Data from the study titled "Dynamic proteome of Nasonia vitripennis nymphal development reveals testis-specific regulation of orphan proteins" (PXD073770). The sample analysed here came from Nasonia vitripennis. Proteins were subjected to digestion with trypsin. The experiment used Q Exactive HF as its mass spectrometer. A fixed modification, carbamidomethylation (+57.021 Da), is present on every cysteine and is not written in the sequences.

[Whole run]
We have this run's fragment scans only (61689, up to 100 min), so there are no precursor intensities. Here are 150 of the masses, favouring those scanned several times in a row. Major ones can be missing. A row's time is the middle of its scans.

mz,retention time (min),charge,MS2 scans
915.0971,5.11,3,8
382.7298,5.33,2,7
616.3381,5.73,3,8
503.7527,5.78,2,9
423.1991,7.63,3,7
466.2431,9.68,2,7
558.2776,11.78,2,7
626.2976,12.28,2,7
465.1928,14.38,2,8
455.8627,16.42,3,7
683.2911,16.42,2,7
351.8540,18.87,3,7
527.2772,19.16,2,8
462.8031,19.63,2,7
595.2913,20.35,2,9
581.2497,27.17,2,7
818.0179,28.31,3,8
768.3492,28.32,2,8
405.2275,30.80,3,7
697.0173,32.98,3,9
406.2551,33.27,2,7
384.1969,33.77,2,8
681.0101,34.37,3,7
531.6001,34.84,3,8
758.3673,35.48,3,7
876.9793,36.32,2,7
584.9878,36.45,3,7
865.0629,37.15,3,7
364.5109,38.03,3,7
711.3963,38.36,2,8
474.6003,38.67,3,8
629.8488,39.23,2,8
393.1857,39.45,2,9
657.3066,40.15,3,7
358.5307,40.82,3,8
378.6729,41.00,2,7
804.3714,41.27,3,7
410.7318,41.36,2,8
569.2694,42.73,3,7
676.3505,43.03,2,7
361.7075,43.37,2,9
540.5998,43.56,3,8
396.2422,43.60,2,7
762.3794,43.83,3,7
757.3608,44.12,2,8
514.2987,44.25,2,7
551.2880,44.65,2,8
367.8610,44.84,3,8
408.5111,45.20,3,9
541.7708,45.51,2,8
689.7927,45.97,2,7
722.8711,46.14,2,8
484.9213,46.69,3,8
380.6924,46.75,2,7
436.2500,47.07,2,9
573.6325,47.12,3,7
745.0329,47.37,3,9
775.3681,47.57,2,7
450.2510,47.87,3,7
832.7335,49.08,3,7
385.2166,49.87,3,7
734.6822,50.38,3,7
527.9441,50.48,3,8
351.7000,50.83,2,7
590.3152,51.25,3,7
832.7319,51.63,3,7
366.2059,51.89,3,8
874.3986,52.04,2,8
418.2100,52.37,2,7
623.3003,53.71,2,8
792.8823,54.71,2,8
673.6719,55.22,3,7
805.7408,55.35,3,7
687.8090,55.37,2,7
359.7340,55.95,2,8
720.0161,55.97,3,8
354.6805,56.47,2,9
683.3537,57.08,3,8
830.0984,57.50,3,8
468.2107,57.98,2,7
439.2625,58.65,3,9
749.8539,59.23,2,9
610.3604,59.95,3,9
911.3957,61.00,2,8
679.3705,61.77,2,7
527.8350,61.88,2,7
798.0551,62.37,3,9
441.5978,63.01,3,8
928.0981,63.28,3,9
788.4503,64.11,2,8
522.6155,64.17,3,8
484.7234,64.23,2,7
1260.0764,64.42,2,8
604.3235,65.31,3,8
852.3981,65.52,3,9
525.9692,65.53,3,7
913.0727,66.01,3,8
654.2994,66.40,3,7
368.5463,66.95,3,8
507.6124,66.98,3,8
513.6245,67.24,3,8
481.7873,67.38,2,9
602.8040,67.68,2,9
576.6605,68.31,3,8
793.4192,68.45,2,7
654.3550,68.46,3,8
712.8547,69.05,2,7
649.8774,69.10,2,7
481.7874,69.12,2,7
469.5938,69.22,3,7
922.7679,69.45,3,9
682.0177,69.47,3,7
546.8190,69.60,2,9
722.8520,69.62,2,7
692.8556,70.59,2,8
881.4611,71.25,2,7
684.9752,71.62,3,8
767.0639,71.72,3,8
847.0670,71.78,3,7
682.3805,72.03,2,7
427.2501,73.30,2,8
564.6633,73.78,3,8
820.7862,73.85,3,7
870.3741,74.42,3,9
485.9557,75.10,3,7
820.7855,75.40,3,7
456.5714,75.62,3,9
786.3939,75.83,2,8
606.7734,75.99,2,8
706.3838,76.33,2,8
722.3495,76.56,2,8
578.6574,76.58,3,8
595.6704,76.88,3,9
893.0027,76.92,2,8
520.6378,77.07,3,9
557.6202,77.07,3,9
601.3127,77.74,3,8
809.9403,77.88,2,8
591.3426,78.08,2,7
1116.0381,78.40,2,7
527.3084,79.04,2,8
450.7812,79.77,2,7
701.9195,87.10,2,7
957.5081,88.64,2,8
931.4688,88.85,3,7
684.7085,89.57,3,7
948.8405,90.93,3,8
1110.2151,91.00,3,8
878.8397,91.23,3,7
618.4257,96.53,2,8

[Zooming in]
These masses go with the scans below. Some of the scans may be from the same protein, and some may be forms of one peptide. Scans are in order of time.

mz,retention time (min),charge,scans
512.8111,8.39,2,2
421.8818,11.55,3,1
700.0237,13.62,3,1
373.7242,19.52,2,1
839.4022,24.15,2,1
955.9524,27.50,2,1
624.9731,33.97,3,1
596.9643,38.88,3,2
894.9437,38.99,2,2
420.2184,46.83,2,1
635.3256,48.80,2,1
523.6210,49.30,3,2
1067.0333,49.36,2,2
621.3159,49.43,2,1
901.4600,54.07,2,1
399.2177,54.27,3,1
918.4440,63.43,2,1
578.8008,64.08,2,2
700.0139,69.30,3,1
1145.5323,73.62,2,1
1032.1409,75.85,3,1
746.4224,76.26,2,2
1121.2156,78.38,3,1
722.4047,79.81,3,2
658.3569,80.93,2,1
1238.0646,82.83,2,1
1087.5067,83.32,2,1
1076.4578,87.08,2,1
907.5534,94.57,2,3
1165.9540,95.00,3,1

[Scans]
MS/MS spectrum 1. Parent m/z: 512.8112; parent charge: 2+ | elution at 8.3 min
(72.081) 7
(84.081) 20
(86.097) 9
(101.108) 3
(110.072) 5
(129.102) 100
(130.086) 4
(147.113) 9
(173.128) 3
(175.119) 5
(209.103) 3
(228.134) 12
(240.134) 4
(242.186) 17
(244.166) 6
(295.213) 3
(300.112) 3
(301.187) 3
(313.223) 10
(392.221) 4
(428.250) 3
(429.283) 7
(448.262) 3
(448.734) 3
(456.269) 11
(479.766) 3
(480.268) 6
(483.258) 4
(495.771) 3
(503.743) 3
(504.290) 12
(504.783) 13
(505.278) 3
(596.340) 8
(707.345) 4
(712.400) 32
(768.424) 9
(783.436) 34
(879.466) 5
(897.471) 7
Best hit: IKAPADKGPK - 0.99
Interpreted peaks:
84.081	Imm-K-NH3
86.097	Imm-L/I
101.108	Imm-K
129.102	y1-H2O+
130.086	y1-NH3+
147.113	y1+
240.134	int. APA
242.186	b2+
244.166	y2+
295.213	b3-H2O+
301.187	y3+
313.223	b3+
392.221	y8++
429.283	y4+
456.269	y9++
596.340	b6+
712.400	y7+
783.436	y8+

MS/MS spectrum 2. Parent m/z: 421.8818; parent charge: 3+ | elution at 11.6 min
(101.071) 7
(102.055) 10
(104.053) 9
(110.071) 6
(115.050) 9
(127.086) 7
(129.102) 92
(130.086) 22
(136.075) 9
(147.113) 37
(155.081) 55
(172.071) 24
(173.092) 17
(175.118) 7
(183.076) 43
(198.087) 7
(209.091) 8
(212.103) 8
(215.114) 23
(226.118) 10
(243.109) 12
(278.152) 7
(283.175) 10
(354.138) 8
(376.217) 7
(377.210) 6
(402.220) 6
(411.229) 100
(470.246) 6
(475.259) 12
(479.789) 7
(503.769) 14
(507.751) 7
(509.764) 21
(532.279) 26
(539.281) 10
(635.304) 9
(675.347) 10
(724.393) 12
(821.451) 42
Best hit: EAGGGAPGKYTGAK - 0.99
Interpreted peaks:
102.055	a1+
115.050	int. GG
127.086	int. PG-CO
129.102	y1-H2O+
130.086	y1-NH3+
136.075	Imm-Y
147.113	y1+
155.081	int. PG
172.071	int. GGG
173.092	a2+
183.076	b2-H2O+
226.118	int. GAP
243.109	int. AGGG
283.175	int. PGK
354.138	b5-H2O+
376.217	y4+
402.220	y8-H2O++
411.229	y8++
475.259	y10++
503.769	y11++
532.279	y12++
539.281	y5+
724.393	y7+
821.451	y8+

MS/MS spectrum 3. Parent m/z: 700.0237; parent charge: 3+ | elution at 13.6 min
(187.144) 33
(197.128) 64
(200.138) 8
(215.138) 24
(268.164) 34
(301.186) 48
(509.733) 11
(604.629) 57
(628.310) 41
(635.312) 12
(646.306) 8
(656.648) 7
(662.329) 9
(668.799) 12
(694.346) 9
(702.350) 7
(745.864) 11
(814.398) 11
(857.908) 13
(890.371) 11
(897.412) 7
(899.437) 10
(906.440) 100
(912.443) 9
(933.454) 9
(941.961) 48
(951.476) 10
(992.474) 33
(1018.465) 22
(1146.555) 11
Best hit: ITAPSHSSAVKKEDETDGPK with an M+1 precursor - 0.99
Interpreted peaks:
187.144	a2+
197.128	b2-H2O+
215.138	b2+
268.164	b3-H2O+
301.186	y3+
509.733	y9++
604.629	y17+++
628.310	y18+++
646.306	y6+
694.346	b7+
702.350	y13++
745.864	y14++
814.398	y15++
857.908	y16++
890.371	y8+
906.440	y17++
933.454	y18-NH3++
941.961	y18++
951.476	b10+
992.474	y19++
1018.465	y9+
1146.555	y10+

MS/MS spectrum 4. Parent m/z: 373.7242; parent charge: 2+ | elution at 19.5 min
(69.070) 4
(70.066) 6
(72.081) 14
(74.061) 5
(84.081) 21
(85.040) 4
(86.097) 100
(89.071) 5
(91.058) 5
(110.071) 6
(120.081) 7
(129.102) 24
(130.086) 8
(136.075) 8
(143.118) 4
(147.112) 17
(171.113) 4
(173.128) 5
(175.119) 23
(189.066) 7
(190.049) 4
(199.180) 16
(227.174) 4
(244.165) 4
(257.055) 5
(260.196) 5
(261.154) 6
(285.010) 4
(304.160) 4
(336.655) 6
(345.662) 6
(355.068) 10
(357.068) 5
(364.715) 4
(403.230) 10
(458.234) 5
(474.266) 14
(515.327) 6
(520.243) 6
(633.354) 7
Best hit: IGTTIGGK - 0.45
Interpreted peaks:
74.061	Imm-T
84.081	Imm-K-NH3
86.097	Imm-L/I
129.102	y1-H2O+
130.086	y1-NH3+
143.118	a2+
147.112	y1+
171.113	b2+
244.165	a3+
261.154	y3+
364.715	parent-H2O++
633.354	y7+

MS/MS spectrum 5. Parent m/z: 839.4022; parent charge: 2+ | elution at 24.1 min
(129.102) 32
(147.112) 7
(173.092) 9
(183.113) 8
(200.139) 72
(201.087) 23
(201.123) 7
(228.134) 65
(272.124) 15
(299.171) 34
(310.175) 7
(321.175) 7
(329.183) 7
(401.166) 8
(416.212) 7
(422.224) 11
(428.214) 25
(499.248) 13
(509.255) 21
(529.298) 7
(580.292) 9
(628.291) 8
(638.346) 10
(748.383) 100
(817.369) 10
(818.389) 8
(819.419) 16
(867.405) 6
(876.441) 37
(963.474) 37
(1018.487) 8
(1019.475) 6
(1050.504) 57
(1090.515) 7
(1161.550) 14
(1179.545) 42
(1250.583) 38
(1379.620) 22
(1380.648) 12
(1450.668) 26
Best hit: NIAEAESSGAPAASTSSK - 0.99
Interpreted peaks:
129.102	y1-H2O+
147.112	y1+
173.092	int. AE-CO
200.139	a2+
201.087	int. AE
228.134	b2+
272.124	int. AEA
299.171	b3+
321.175	y3+
401.166	int. AEAE
422.224	y4+
428.214	b4+
499.248	b5+
509.255	y5+
580.292	y6+
628.291	b6+
748.383	y8+
819.419	y9+
876.441	y10+
963.474	y11+
1050.504	y12+
1179.545	y13+
1250.583	y14+
1379.620	y15+
1450.668	y16+

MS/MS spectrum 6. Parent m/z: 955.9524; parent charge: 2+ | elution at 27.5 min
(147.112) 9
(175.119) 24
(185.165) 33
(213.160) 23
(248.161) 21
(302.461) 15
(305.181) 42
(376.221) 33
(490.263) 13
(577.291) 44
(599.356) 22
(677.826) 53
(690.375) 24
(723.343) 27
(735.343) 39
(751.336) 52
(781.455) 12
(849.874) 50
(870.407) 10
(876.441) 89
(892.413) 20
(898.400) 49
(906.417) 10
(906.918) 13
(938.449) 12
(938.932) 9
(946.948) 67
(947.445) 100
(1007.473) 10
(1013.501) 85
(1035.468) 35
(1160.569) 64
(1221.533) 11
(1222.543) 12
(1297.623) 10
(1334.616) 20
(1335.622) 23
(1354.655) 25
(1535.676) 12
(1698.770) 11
Best hit: VINDDGHFHGELSNAGTK - 0.99
Interpreted peaks:
147.112	y1+
185.165	a2+
213.160	b2+
248.161	y2+
305.181	y3+
376.221	y4+
490.263	y5+
577.291	y6+
677.826	y13++
690.375	y7+
723.343	a7+
735.343	y14++
751.336	b7+
849.874	y16++
870.407	a8+
876.441	y9+
898.400	b8+
906.417	y17++
906.918	y17++ iso1
946.948	parent-H2O++
947.445	parent-NH3++
1007.473	a9+
1013.501	y10+
1035.468	b9+
1160.569	y11+
1221.533	b11+
1222.543	b11+ iso1
1297.623	y12+
1334.616	b12+
1335.622	b12+ iso1
1354.655	y13+
1535.676	b14+
1698.770	y16+

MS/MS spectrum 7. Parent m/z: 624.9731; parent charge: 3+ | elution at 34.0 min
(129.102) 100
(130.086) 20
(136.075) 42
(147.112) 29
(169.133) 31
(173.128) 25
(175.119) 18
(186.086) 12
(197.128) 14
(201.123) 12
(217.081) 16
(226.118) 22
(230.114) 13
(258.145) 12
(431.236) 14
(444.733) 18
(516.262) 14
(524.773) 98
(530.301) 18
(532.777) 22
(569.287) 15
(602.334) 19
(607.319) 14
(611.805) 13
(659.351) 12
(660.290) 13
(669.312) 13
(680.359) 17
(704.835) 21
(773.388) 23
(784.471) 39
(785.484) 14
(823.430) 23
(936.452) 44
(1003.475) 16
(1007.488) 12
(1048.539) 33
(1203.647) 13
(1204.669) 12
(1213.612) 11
Best hit: TDSNKNPLDAHYEQLK - 0.90
Interpreted peaks:
129.102	y1-H2O+
130.086	y1-NH3+
136.075	Imm-Y
147.112	y1+
217.081	b2+
444.733	y7++
607.319	y10++
660.290	b6+
680.359	y5+
1003.475	y8+
1213.612	y10+
Another precursor seems to contribute: EQGCSDGTVYNEVQQR (3+), giving y1+ 175.119, y3+ 431.236, y4+ 530.301, y6+ 773.388, y7+ 936.452

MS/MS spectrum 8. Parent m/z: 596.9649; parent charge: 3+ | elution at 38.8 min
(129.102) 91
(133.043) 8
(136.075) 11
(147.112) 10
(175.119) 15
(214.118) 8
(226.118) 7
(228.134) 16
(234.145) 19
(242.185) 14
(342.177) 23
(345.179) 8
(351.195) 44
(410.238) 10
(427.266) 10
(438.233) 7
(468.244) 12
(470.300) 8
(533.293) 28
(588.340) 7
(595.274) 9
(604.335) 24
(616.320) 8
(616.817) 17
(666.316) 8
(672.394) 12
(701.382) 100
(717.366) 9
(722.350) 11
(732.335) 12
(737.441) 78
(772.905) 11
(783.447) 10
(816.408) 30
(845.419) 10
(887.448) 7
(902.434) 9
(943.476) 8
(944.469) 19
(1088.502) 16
Best hit: IKLDSCQGADPAGLESK - 0.99
Interpreted peaks:
129.102	y1-H2O+
133.043	Imm-C(cam)
147.112	y1+
226.118	int. PAG
234.145	y2+
242.185	b2+
345.179	y3-H2O+
351.195	y7++
468.244	int. PAGLE
470.300	b4+
533.293	y5+
604.335	y6+
701.382	y7+
717.366	b6+
816.408	y8+
845.419	b7+
887.448	y9+
902.434	b8+
944.469	y10+
1088.502	b10+

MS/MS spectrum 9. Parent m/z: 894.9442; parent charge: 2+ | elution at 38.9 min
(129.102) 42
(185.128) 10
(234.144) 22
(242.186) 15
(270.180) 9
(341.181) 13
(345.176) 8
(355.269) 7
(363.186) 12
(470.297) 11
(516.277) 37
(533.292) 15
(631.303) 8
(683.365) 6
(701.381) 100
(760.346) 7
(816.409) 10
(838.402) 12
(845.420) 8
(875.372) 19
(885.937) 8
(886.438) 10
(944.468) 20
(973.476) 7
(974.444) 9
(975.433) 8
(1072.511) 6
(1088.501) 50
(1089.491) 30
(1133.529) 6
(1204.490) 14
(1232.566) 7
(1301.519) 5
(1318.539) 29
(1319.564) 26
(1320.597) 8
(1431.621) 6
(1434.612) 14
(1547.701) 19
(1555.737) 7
Same neutral mass as scan 8, in a different charge state and at about the same time. Shared peaks include scan 8's b4+, b7+, b10+, y2+, y5+, y7+, y8+ and y10+.
Best hit: IKLDSCQGADPAGLESK - 0.99
Interpreted peaks:
129.102	y1-H2O+
234.144	y2+
242.186	b2+
345.176	y3-H2O+
355.269	b3+
363.186	y3+
470.297	b4+
533.292	y5+
683.365	y7-H2O+
701.381	y7+
816.409	y8+
838.402	y16++
845.420	b7+
885.937	parent-H2O++
886.438	parent-H2O++ iso1
944.468	y10+
973.476	b9+
1088.501	b10+
1232.566	y12+
1434.612	y14+
1547.701	y15+
1555.737	b15+

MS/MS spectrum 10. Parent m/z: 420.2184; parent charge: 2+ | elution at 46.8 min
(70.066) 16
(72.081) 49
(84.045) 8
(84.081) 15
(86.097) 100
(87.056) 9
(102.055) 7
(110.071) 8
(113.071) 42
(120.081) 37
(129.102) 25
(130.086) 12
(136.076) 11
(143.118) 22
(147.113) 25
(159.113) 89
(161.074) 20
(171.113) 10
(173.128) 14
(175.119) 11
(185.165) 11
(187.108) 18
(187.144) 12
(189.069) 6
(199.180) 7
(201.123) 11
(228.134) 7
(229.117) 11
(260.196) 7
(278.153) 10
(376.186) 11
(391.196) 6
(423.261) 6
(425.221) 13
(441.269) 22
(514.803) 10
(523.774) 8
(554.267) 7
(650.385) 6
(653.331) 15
Best hit: SVVEFMK - 0.99
Interpreted peaks:
72.081	Imm-V
84.045	Imm-E-H2O
84.081	Imm-K-NH3
102.055	Imm-E
120.081	Imm-F
129.102	y1-H2O+
130.086	y1-NH3+
147.113	y1+
159.113	a2+
187.108	b2+
278.153	y2+
376.186	int. VEF
425.221	y3+
554.267	y4+
653.331	y5+

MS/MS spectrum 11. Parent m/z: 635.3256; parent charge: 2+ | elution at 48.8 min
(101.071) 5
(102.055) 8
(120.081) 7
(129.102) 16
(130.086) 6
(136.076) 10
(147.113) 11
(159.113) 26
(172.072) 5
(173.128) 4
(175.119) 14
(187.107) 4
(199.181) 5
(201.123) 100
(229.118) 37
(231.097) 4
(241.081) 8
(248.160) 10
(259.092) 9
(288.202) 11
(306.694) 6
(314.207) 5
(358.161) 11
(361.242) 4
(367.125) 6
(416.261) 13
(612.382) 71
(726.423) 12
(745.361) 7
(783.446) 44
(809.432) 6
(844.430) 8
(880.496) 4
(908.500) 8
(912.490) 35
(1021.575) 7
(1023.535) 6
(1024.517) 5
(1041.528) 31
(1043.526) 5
Best hit: DIEEGNPVQLR - 0.99
Interpreted peaks:
101.071	Imm-Q
102.055	Imm-E
172.072	int. GN
175.119	y1+
201.123	a2+
229.118	b2+
231.097	int. EE-CO
241.081	int. EE-H2O
259.092	int. EE
288.202	y2+
306.694	y5++
358.161	b3+
416.261	y3+
612.382	y5+
726.423	y6+
783.446	y7+
912.490	y8+
1041.528	y9+

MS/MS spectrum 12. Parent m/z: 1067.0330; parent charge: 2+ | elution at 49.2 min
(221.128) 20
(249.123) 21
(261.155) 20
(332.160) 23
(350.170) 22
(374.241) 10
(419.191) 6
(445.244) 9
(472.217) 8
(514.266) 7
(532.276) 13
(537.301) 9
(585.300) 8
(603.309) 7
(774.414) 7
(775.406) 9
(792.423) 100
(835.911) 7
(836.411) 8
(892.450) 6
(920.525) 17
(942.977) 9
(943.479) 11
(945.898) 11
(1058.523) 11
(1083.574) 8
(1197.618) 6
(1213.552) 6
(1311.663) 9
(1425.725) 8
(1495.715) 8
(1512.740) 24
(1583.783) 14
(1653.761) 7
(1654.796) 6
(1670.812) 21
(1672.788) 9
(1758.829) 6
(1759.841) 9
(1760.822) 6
Best hit: TFTLSASNNNYKPGTYINK - 0.99
Interpreted peaks:
221.128	a2+
249.123	b2+
261.155	y2+
332.160	b3-H2O+
350.170	b3+
374.241	y3+
419.191	int. PGTY
445.244	b4-H2O+
532.276	b5-H2O+
537.301	y4+
603.309	b6-H2O+
774.414	y7-H2O+
775.406	y7-NH3+
792.423	y7+
835.911	y15++
836.411	y15++ iso1
892.450	y16++
920.525	y8+
942.977	y17++
943.479	y17++ iso1
1058.523	parent-NH3++
1083.574	y9+
1197.618	y10+
1213.552	b11+
1311.663	y11+
1425.725	y12+
1495.715	b14+
1512.740	y13+
1583.783	y14+
1670.812	y15+
1759.841	b16+

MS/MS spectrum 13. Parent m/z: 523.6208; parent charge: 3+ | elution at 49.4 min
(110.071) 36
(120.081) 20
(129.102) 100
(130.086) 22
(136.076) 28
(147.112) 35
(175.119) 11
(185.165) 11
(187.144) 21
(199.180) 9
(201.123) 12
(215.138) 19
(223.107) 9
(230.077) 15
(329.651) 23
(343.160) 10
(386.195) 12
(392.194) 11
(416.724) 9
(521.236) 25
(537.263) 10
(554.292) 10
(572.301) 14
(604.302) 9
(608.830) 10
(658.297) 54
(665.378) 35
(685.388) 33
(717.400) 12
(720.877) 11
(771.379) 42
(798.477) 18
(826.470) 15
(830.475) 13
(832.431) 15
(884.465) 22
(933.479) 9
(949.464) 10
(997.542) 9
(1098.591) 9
Best hit: KNDLTLILHENMK - 0.99
Interpreted peaks:
110.071	Imm-H
129.102	y1-H2O+
130.086	y1-NH3+
147.112	y1+
187.144	int. LT-CO
215.138	int. LT
230.077	int. ND
329.651	y5++
343.160	int. NDL
386.195	y6++
392.194	y3+
521.236	y4+
554.292	b5-H2O+
572.301	b5+
658.297	y5+
685.388	b6+
720.877	y12++
771.379	y6+
798.477	b7+
884.465	y7+
997.542	y8+
1098.591	y9+

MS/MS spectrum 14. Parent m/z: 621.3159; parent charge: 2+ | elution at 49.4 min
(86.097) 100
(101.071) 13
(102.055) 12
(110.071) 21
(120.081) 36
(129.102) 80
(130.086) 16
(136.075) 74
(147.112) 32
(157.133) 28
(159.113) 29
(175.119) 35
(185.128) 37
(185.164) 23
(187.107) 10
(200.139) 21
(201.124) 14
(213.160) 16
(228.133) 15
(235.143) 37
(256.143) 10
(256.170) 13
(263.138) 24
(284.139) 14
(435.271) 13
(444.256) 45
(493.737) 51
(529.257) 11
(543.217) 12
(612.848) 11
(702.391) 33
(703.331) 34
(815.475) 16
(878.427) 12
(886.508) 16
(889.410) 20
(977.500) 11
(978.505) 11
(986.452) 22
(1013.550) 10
Best hit: AIAPWGSDPATR - 0.99
Interpreted peaks:
86.097	Imm-L/I
157.133	a2+
175.119	y1+
185.128	b2+
444.256	y4+
493.737	y9++
529.257	y10++
543.217	int. PWGSD
703.331	y7+
889.410	y8+

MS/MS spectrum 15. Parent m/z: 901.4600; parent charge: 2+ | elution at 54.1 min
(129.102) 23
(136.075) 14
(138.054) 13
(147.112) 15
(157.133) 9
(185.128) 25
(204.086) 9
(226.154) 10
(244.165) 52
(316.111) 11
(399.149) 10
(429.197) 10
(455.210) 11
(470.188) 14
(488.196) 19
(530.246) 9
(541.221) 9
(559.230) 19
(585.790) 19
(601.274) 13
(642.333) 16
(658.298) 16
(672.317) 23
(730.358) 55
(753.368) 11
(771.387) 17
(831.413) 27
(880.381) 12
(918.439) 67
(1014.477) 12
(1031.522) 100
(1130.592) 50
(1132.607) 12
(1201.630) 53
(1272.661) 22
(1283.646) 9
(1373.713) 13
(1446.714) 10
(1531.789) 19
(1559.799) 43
Best hit: IAEDTAAVISTPEEVEK - 0.99
Interpreted peaks:
129.102	y1-H2O+
147.112	y1+
157.133	a2+
185.128	b2+
316.111	int. AED
429.197	b4+
455.210	int. PEEV
530.246	b5+
672.317	b7+
730.358	y6+
753.368	b8-H2O+
771.387	b8+
831.413	y7+
918.439	y8+
1031.522	y9+
1130.592	y10+
1201.630	y11+
1272.661	y12+
1373.713	y13+

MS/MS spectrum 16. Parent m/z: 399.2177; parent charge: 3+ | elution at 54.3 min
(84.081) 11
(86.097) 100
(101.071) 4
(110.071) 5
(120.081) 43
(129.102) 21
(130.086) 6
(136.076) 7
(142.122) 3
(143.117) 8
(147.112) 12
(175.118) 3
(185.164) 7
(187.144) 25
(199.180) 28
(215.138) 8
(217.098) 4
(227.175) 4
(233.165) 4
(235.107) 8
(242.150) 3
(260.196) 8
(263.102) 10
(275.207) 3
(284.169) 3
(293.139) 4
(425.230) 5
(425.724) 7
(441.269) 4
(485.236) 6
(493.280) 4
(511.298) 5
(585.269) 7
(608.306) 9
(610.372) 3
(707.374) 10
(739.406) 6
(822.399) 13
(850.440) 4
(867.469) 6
Best hit: LIFDVDSMKK - 0.99
Interpreted peaks:
84.081	Imm-K-NH3
86.097	Imm-L/I
120.081	Imm-F
129.102	y1-H2O+
130.086	y1-NH3+
147.112	y1+
199.180	a2+
227.175	b2+
235.107	int. FD-CO
263.102	int. FD
275.207	y2+
485.236	y8++
493.280	y4+
608.306	y5+
707.374	y6+
822.399	y7+

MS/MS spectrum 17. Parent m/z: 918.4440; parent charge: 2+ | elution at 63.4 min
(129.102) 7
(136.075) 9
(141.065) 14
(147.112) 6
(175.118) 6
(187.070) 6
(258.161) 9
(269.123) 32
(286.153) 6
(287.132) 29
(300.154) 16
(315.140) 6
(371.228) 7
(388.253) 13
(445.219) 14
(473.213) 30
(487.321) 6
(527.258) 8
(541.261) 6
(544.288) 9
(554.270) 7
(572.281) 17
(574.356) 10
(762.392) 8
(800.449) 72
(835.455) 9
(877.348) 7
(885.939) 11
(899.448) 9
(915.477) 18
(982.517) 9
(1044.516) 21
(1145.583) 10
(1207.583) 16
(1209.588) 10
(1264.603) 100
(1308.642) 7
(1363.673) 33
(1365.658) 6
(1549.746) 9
Best hit: GTQWVGYEDPESVQIK - 0.99
Interpreted peaks:
129.102	y1-H2O+
136.075	Imm-Y
141.065	b2-H2O+
147.112	y1+
258.161	int. WV-CO
269.123	b3-H2O+
286.153	int. WV
287.132	b3+
371.228	y3-NH3+
388.253	y3+
445.219	a4+
473.213	b4+
487.321	y4+
541.261	int. PESVQ
544.288	a5+
554.270	b5-H2O+
572.281	b5+
574.356	y5+
800.449	y7+
915.477	y8+
1044.516	y9+
1207.583	y10+
1264.603	y11+
1363.673	y12+
1549.746	y13+

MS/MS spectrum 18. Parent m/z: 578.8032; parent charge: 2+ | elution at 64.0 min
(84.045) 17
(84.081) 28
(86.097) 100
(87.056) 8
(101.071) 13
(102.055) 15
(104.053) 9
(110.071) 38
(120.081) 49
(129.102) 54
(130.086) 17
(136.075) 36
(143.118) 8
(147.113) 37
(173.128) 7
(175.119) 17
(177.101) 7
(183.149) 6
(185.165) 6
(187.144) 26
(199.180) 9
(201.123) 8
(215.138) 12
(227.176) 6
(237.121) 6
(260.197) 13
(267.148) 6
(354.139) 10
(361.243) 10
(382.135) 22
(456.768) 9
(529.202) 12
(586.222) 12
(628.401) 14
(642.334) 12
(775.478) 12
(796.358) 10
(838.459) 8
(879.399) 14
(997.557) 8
Best hit: [+42.0106]-SDHFGPITLK - 0.99
Interpreted peaks:
84.081	Imm-K-NH3
86.097	Imm-L/I
102.055	a1+
110.071	Imm-H
120.081	Imm-F
129.102	y1-H2O+
130.086	y1-NH3+
147.113	y1+
187.144	int. IT-CO
215.138	int. IT
260.197	y2+
354.139	a3+
361.243	y3+
382.135	b3+
456.768	y8++
529.202	b4+
586.222	b5+
628.401	y6+
775.478	y7+
796.358	b7+
879.399	b8-H2O+

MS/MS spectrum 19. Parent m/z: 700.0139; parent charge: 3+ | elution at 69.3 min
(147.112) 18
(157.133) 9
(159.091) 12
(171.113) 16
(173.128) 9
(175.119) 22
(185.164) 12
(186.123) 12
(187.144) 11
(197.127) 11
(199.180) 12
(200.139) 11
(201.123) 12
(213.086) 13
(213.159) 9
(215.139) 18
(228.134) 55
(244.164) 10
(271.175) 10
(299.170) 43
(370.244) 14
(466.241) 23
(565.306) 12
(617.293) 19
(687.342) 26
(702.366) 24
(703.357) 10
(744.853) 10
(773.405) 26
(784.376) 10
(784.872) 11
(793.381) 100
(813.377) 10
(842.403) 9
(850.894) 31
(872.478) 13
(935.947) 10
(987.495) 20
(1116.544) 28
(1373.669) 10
Best hit: GGIAVDPDSGLEDVAHVYQR - 0.99
Interpreted peaks:
171.113	int. GI
175.119	y1+
200.139	a3+
213.086	int. DP
228.134	b3+
271.175	a4+
299.170	b4+
466.241	y3+
565.306	y4+
687.342	y12++
702.366	y5+
744.853	y13++
773.405	y6+
784.376	y14-H2O++
784.872	y14-NH3++
793.381	y14++
850.894	y15++
872.478	y7+
935.947	y17++
987.495	y8+
1116.544	y9+
1373.669	y12+

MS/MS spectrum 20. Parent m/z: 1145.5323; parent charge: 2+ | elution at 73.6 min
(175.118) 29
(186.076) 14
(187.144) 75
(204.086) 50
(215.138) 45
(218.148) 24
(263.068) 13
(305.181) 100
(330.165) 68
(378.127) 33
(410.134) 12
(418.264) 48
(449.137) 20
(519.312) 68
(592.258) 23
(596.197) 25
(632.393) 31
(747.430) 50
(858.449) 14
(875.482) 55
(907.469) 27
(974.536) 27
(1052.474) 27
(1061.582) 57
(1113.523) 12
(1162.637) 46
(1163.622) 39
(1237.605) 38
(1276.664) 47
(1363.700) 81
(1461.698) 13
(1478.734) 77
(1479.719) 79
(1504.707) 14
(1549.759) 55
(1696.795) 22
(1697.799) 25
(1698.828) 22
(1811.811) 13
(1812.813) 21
Best hit: TIDFDM[+15.9949]ADSNTSVQDLTLSAK with an M+2 precursor - 0.99
Interpreted peaks:
187.144	a2+
215.138	b2+
218.148	y2+
263.068	int. DM[+15.9949]
305.181	y3+
330.165	b3+
378.127	int. DFD
410.134	int. FDM[+15.9949]
418.264	y4+
519.312	y5+
592.258	b5+
632.393	y6+
747.430	y7+
858.449	y8-NH3+
875.482	y8+
974.536	y9+
1061.582	y10+
1162.637	y11+
1276.664	y12+
1363.700	y13+
1461.698	y14-NH3+
1478.734	y14+
1549.759	y15+
1696.795	y16+
1697.799	y16+ iso1
1811.811	y17+
1812.813	y17+ iso1

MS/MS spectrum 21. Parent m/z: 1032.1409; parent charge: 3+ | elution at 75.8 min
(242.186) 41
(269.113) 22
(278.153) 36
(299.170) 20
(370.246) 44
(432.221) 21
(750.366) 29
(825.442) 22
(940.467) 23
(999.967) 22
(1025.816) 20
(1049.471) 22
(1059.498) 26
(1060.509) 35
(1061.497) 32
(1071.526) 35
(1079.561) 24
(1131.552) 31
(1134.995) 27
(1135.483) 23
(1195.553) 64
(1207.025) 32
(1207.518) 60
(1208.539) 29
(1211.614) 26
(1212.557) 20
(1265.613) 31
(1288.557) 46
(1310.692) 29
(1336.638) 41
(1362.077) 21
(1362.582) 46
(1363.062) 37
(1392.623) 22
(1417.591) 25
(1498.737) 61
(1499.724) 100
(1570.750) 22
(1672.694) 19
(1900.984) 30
Best hit: IKQFYGSGDADDSEGSVAGHMDLSSFIMK with an M+2 precursor - 0.90
Interpreted peaks:
242.186	b2+
278.153	y2+
370.246	b3+
432.221	b8-H2O++
825.442	y7+
940.467	y8+
1071.526	y9+
1134.995	y22++
1207.025	y24++
1207.518	y24++ iso1
1265.613	y11+
1288.557	y25++
1336.638	y12+
1362.077	y26++
1362.582	y26++ iso1
1417.591	y27-NH3++

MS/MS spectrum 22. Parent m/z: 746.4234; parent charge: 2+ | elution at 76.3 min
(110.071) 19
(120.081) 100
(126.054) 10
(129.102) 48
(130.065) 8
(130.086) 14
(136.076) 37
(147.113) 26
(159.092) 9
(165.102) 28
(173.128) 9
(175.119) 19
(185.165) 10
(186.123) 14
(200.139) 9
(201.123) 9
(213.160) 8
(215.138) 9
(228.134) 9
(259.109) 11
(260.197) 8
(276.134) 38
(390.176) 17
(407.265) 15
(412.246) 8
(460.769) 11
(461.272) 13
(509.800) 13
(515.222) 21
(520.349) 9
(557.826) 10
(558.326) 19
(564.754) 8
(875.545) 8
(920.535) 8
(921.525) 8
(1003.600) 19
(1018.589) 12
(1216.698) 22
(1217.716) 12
Best hit: FQNVQNLQIFIK - 0.99
Interpreted peaks:
120.081	Imm-F
129.102	y1-H2O+
130.086	y1-NH3+
147.113	y1+
200.139	int. VQ-CO
228.134	int. VQ
259.109	b2-NH3+
260.197	y2+
276.134	b2+
390.176	b3+
407.265	y3+
520.349	y4+
1003.600	y8+
1216.698	y10+

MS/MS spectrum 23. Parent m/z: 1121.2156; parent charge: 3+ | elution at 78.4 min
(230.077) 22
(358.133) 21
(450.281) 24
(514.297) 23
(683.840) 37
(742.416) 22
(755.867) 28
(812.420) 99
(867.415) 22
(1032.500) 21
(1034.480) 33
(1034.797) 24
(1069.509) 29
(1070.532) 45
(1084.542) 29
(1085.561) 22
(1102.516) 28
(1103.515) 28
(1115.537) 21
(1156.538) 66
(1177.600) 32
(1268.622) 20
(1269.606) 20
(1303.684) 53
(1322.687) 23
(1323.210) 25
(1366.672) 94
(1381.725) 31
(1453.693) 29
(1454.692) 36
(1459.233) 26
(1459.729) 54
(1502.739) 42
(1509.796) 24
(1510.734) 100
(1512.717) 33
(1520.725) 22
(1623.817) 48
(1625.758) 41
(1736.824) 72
Best hit: DNQSGSETTQIDHLVIIGSPISTTNMGDFKR - 0.90
Interpreted peaks:
230.077	b2+
358.133	b3+
450.281	y3+
683.840	y12++
755.867	y14++
812.420	y15++
867.415	y7+
1069.509	y9+
1115.537	parent-NH3+++
1156.538	y10+
1269.606	y11+
1322.687	y24++
1366.672	y12+
1453.693	y13+
1454.692	y13+ iso1
1459.233	y27++
1459.729	y27++ iso1
1502.739	y28++
1510.734	y14+
1623.817	y15+
1625.758	b15+

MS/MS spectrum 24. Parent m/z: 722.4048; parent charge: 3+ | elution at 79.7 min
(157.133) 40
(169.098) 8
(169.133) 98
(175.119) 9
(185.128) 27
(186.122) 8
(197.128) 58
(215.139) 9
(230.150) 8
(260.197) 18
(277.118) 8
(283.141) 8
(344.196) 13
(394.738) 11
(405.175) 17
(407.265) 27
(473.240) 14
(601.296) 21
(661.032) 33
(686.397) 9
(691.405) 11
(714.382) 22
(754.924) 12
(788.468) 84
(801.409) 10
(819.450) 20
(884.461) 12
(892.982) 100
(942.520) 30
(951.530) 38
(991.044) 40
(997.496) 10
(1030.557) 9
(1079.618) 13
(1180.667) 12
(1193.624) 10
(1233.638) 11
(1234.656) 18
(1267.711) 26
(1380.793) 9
Best hit: IAPVFEQLSTKYPNAVFLK - 0.99
Interpreted peaks:
157.133	a2+
169.098	int. AP
169.133	int. PV-CO
185.128	b2+
197.128	int. PV
230.150	int. TK
260.197	y2+
277.118	int. FE
283.141	int. PNA
344.196	int. PVF
394.738	y7++
405.175	int. FEQ
407.265	y3+
473.240	int. PVFE
601.296	int. PVFEQ
661.032	y17+++
714.382	int. PVFEQL
754.924	y13++
788.468	y7+
819.450	y14++
884.461	y15-NH3++
892.982	y15++
942.520	y16++
951.530	y8+
991.044	y17++
1079.618	y9+
1180.667	y10+
1267.711	y11+
1380.793	y12+

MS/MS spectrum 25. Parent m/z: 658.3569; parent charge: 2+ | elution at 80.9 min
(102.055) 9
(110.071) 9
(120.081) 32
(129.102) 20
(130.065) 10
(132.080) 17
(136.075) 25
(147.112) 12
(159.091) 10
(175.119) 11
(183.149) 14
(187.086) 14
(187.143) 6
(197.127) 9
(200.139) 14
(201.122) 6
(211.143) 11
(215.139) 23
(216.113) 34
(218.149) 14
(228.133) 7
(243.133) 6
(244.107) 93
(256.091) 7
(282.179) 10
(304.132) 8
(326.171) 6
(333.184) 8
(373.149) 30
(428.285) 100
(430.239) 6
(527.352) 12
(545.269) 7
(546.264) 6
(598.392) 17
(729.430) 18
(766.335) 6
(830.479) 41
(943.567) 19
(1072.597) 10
Best hit: GWEITMAVPLAK - 0.99
Interpreted peaks:
102.055	Imm-E
129.102	y1-H2O+
147.112	y1+
159.091	Imm-W
183.149	int. PL-CO
187.143	int. IT-CO
197.127	int. VP
200.139	y2-H2O+
201.122	y2-NH3+
211.143	int. PL
215.139	int. IT
216.113	a2+
218.149	y2+
243.133	int. EI
244.107	b2+
282.179	int. PLA
304.132	int. TMA
373.149	b3+
428.285	y4+
527.352	y5+
598.392	y6+
729.430	y7+
830.479	y8+
943.567	y9+
1072.597	y10+

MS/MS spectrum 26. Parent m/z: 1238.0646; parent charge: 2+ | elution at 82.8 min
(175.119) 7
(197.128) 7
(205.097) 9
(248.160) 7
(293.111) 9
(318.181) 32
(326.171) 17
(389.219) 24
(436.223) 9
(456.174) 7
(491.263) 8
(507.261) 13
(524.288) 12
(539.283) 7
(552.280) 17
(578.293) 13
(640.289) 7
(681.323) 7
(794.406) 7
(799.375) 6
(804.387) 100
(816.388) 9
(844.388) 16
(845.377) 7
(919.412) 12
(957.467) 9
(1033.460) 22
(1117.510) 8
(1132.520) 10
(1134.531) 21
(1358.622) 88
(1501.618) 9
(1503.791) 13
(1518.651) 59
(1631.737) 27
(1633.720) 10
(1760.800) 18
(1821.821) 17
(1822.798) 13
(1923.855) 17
Best hit: GFLAYYEICPEVNDPESGWTK - 0.99
Interpreted peaks:
205.097	b2+
248.160	y2+
293.111	int. YE
318.181	b3+
326.171	int. PEV
389.219	b4+
456.174	int. YYE
491.263	y4+
524.288	a5+
552.280	b5+
578.293	y5+
804.387	y7+
816.388	a7+
844.388	b7+
919.412	y8+
957.467	b8+
1033.460	y9+
1117.510	b9+
1132.520	y10+
1358.622	y12+
1501.618	y13-NH3+
1518.651	y13+
1631.737	y14+
1760.800	y15+
1923.855	y16+

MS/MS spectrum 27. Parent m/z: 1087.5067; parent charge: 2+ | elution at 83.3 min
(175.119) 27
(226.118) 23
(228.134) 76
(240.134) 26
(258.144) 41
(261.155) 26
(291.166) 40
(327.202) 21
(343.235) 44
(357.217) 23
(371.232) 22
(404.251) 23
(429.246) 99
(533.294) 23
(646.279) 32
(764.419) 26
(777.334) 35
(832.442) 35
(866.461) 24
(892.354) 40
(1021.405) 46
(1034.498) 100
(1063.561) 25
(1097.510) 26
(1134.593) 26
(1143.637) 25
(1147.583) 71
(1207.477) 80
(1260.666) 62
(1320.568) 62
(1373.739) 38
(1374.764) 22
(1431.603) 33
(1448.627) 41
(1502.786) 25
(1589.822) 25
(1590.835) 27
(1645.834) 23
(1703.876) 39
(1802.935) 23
Best hit: LNVNDGLQLWEDMGCPANK - 0.99
Interpreted peaks:
228.134	b2+
261.155	y2+
327.202	b3+
429.246	y4+
777.334	y7+
1021.405	y9+
1207.477	y10+
1320.568	y11+
1431.603	y12-NH3+
1448.627	y12+

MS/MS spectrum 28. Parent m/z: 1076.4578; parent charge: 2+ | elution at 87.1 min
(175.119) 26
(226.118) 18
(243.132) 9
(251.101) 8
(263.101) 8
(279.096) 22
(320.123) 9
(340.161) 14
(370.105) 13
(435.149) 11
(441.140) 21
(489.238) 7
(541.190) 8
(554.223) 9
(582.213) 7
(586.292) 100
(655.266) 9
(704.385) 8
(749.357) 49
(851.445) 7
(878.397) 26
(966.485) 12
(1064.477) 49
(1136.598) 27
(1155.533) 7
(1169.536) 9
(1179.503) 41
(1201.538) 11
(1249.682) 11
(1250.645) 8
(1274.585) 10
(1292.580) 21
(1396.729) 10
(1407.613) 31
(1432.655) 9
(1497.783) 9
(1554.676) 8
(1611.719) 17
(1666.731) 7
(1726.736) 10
Best hit: YDFDGFDLDWEYPGAADR - 0.90
Interpreted peaks:
175.119	y1+
226.118	int. PGA
251.101	a2+
263.101	int. DF
279.096	b2+
320.123	int. FDG
435.149	int. DFDG
489.238	y5+
541.190	b4+
586.292	y6+
749.357	y7+
878.397	y8+
1064.477	y9+
1179.503	y10+
1274.585	y11-H2O+
1292.580	y11+
1407.613	y12+
1554.676	y13+
1611.719	y14+
1726.736	y15+

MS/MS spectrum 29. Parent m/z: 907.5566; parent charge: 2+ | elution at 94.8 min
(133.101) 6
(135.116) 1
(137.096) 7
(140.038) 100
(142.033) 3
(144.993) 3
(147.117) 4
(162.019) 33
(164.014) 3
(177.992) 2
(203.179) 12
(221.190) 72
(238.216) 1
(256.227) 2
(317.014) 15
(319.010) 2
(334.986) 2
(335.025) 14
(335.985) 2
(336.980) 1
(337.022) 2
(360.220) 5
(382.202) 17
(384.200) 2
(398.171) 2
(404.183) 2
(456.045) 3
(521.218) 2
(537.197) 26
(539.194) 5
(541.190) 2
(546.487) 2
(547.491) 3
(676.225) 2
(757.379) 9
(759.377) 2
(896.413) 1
Best hit: unassigned

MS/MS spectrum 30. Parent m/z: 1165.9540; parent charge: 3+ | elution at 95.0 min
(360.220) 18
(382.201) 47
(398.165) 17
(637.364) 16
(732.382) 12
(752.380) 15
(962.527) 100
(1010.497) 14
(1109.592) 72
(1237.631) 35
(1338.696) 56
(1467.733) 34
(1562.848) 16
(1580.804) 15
Best hit: unassigned

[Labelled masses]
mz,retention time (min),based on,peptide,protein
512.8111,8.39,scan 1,IKAPADKGPK,Thioredoxin-like protein 1 (A0A7M7LK12)
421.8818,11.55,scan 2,EAGGGAPGKYTGAK,chitinase (A0A7M7H4J2)
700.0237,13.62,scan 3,ITAPSHSSAVKKEDETDGPK with an M+1 precursor,Poly [ADP-ribose] polymerase (A0A7M7GCP0)
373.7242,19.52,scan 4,IGTTIGGK (only a guess),"Poly [ADP-ribose] polymerase (A0A7M7GCP0), if the peptide is right"
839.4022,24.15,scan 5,NIAEAESSGAPAASTSSK,Poly [ADP-ribose] polymerase (A0A7M7GCP0)
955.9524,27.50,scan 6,VINDDGHFHGELSNAGTK,Thioredoxin-like protein 1 (A0A7M7LK12)
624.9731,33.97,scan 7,TDSNKNPLDAHYEQLK,Poly [ADP-ribose] polymerase (A0A7M7GCP0)
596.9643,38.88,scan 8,IKLDSCQGADPAGLESK,Thioredoxin-like protein 1 (A0A7M7LK12)
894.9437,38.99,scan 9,IKLDSCQGADPAGLESK,Thioredoxin-like protein 1 (A0A7M7LK12)
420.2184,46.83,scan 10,SVVEFMK,chitinase (A0A7M7H4J2)
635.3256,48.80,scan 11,DIEEGNPVQLR,Thioredoxin-like protein 1 (A0A7M7LK12)
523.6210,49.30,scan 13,KNDLTLILHENMK,chitinase (A0A7M7H4J2)
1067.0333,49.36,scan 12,TFTLSASNNNYKPGTYINK,chitinase (A0A7M7H4J2)
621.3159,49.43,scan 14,AIAPWGSDPATR,Poly [ADP-ribose] polymerase (A0A7M7GCP0)
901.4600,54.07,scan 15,IAEDTAAVISTPEEVEK,Poly [ADP-ribose] polymerase (A0A7M7GCP0)
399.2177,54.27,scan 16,LIFDVDSMKK,Poly [ADP-ribose] polymerase (A0A7M7GCP0)
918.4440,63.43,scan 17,GTQWVGYEDPESVQIK,chitinase (A0A7M7H4J2)
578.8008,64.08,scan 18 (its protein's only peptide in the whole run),[+42.0106]-SDHFGPITLK,Catenin alpha (A0A7M7IRP8) (rests on one peptide)
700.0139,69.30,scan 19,GGIAVDPDSGLEDVAHVYQR,Poly [ADP-ribose] polymerase (A0A7M7GCP0)
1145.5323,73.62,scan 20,TIDFDM[+15.9949]ADSNTSVQDLTLSAK with an M+2 precursor,Thioredoxin-like protein 1 (A0A7M7LK12)
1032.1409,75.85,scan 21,IKQFYGSGDADDSEGSVAGHMDLSSFIMK with an M+2 precursor,Thioredoxin-like protein 1 (A0A7M7LK12)
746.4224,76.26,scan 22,FQNVQNLQIFIK,Thioredoxin-like protein 1 (A0A7M7LK12)
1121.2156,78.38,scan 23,DNQSGSETTQIDHLVIIGSPISTTNMGDFKR,Thioredoxin-like protein 1 (A0A7M7LK12)
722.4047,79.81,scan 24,IAPVFEQLSTKYPNAVFLK,Thioredoxin-like protein 1 (A0A7M7LK12)
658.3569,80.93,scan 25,GWEITMAVPLAK,chitinase (A0A7M7H4J2)
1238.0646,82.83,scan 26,GFLAYYEICPEVNDPESGWTK,chitinase (A0A7M7H4J2)
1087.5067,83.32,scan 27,LNVNDGLQLWEDMGCPANK,chitinase (A0A7M7H4J2)
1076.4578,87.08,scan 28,YDFDGFDLDWEYPGAADR,chitinase (A0A7M7H4J2)
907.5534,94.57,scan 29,unassigned,-
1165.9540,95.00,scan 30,unassigned,-

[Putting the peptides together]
- Scans 1, 6, 8, 9, 11, 20, 21, 22, 23 and 24: 9 peptides of Thioredoxin-like protein 1 (100114636, A0A7M7LK12). These scans cover residues 6-23, 40-58, 86-131, 181-190, 201-232 and 236-278 of its 287 residues.
- Scans 2, 10, 12, 13, 17, 25, 26, 27 and 28: 9 peptides of chitinase (100117528, A0A7M7H4J2). These scans cover residues 134-140, 142-159, 186-197, 250-268, 279-332, 346-361 and 390-402 of its 538 residues.
- Scans 3, 5, 7, 14, 15, 16 and 19: 7 peptides of Poly [ADP-ribose] polymerase (A0A7M7GCP0). These scans cover residues 84-101, 353-372, 413-429, 468-479, 510-529, 654-663 and 762-777 of its 992 residues. Scan 4 may belong here too.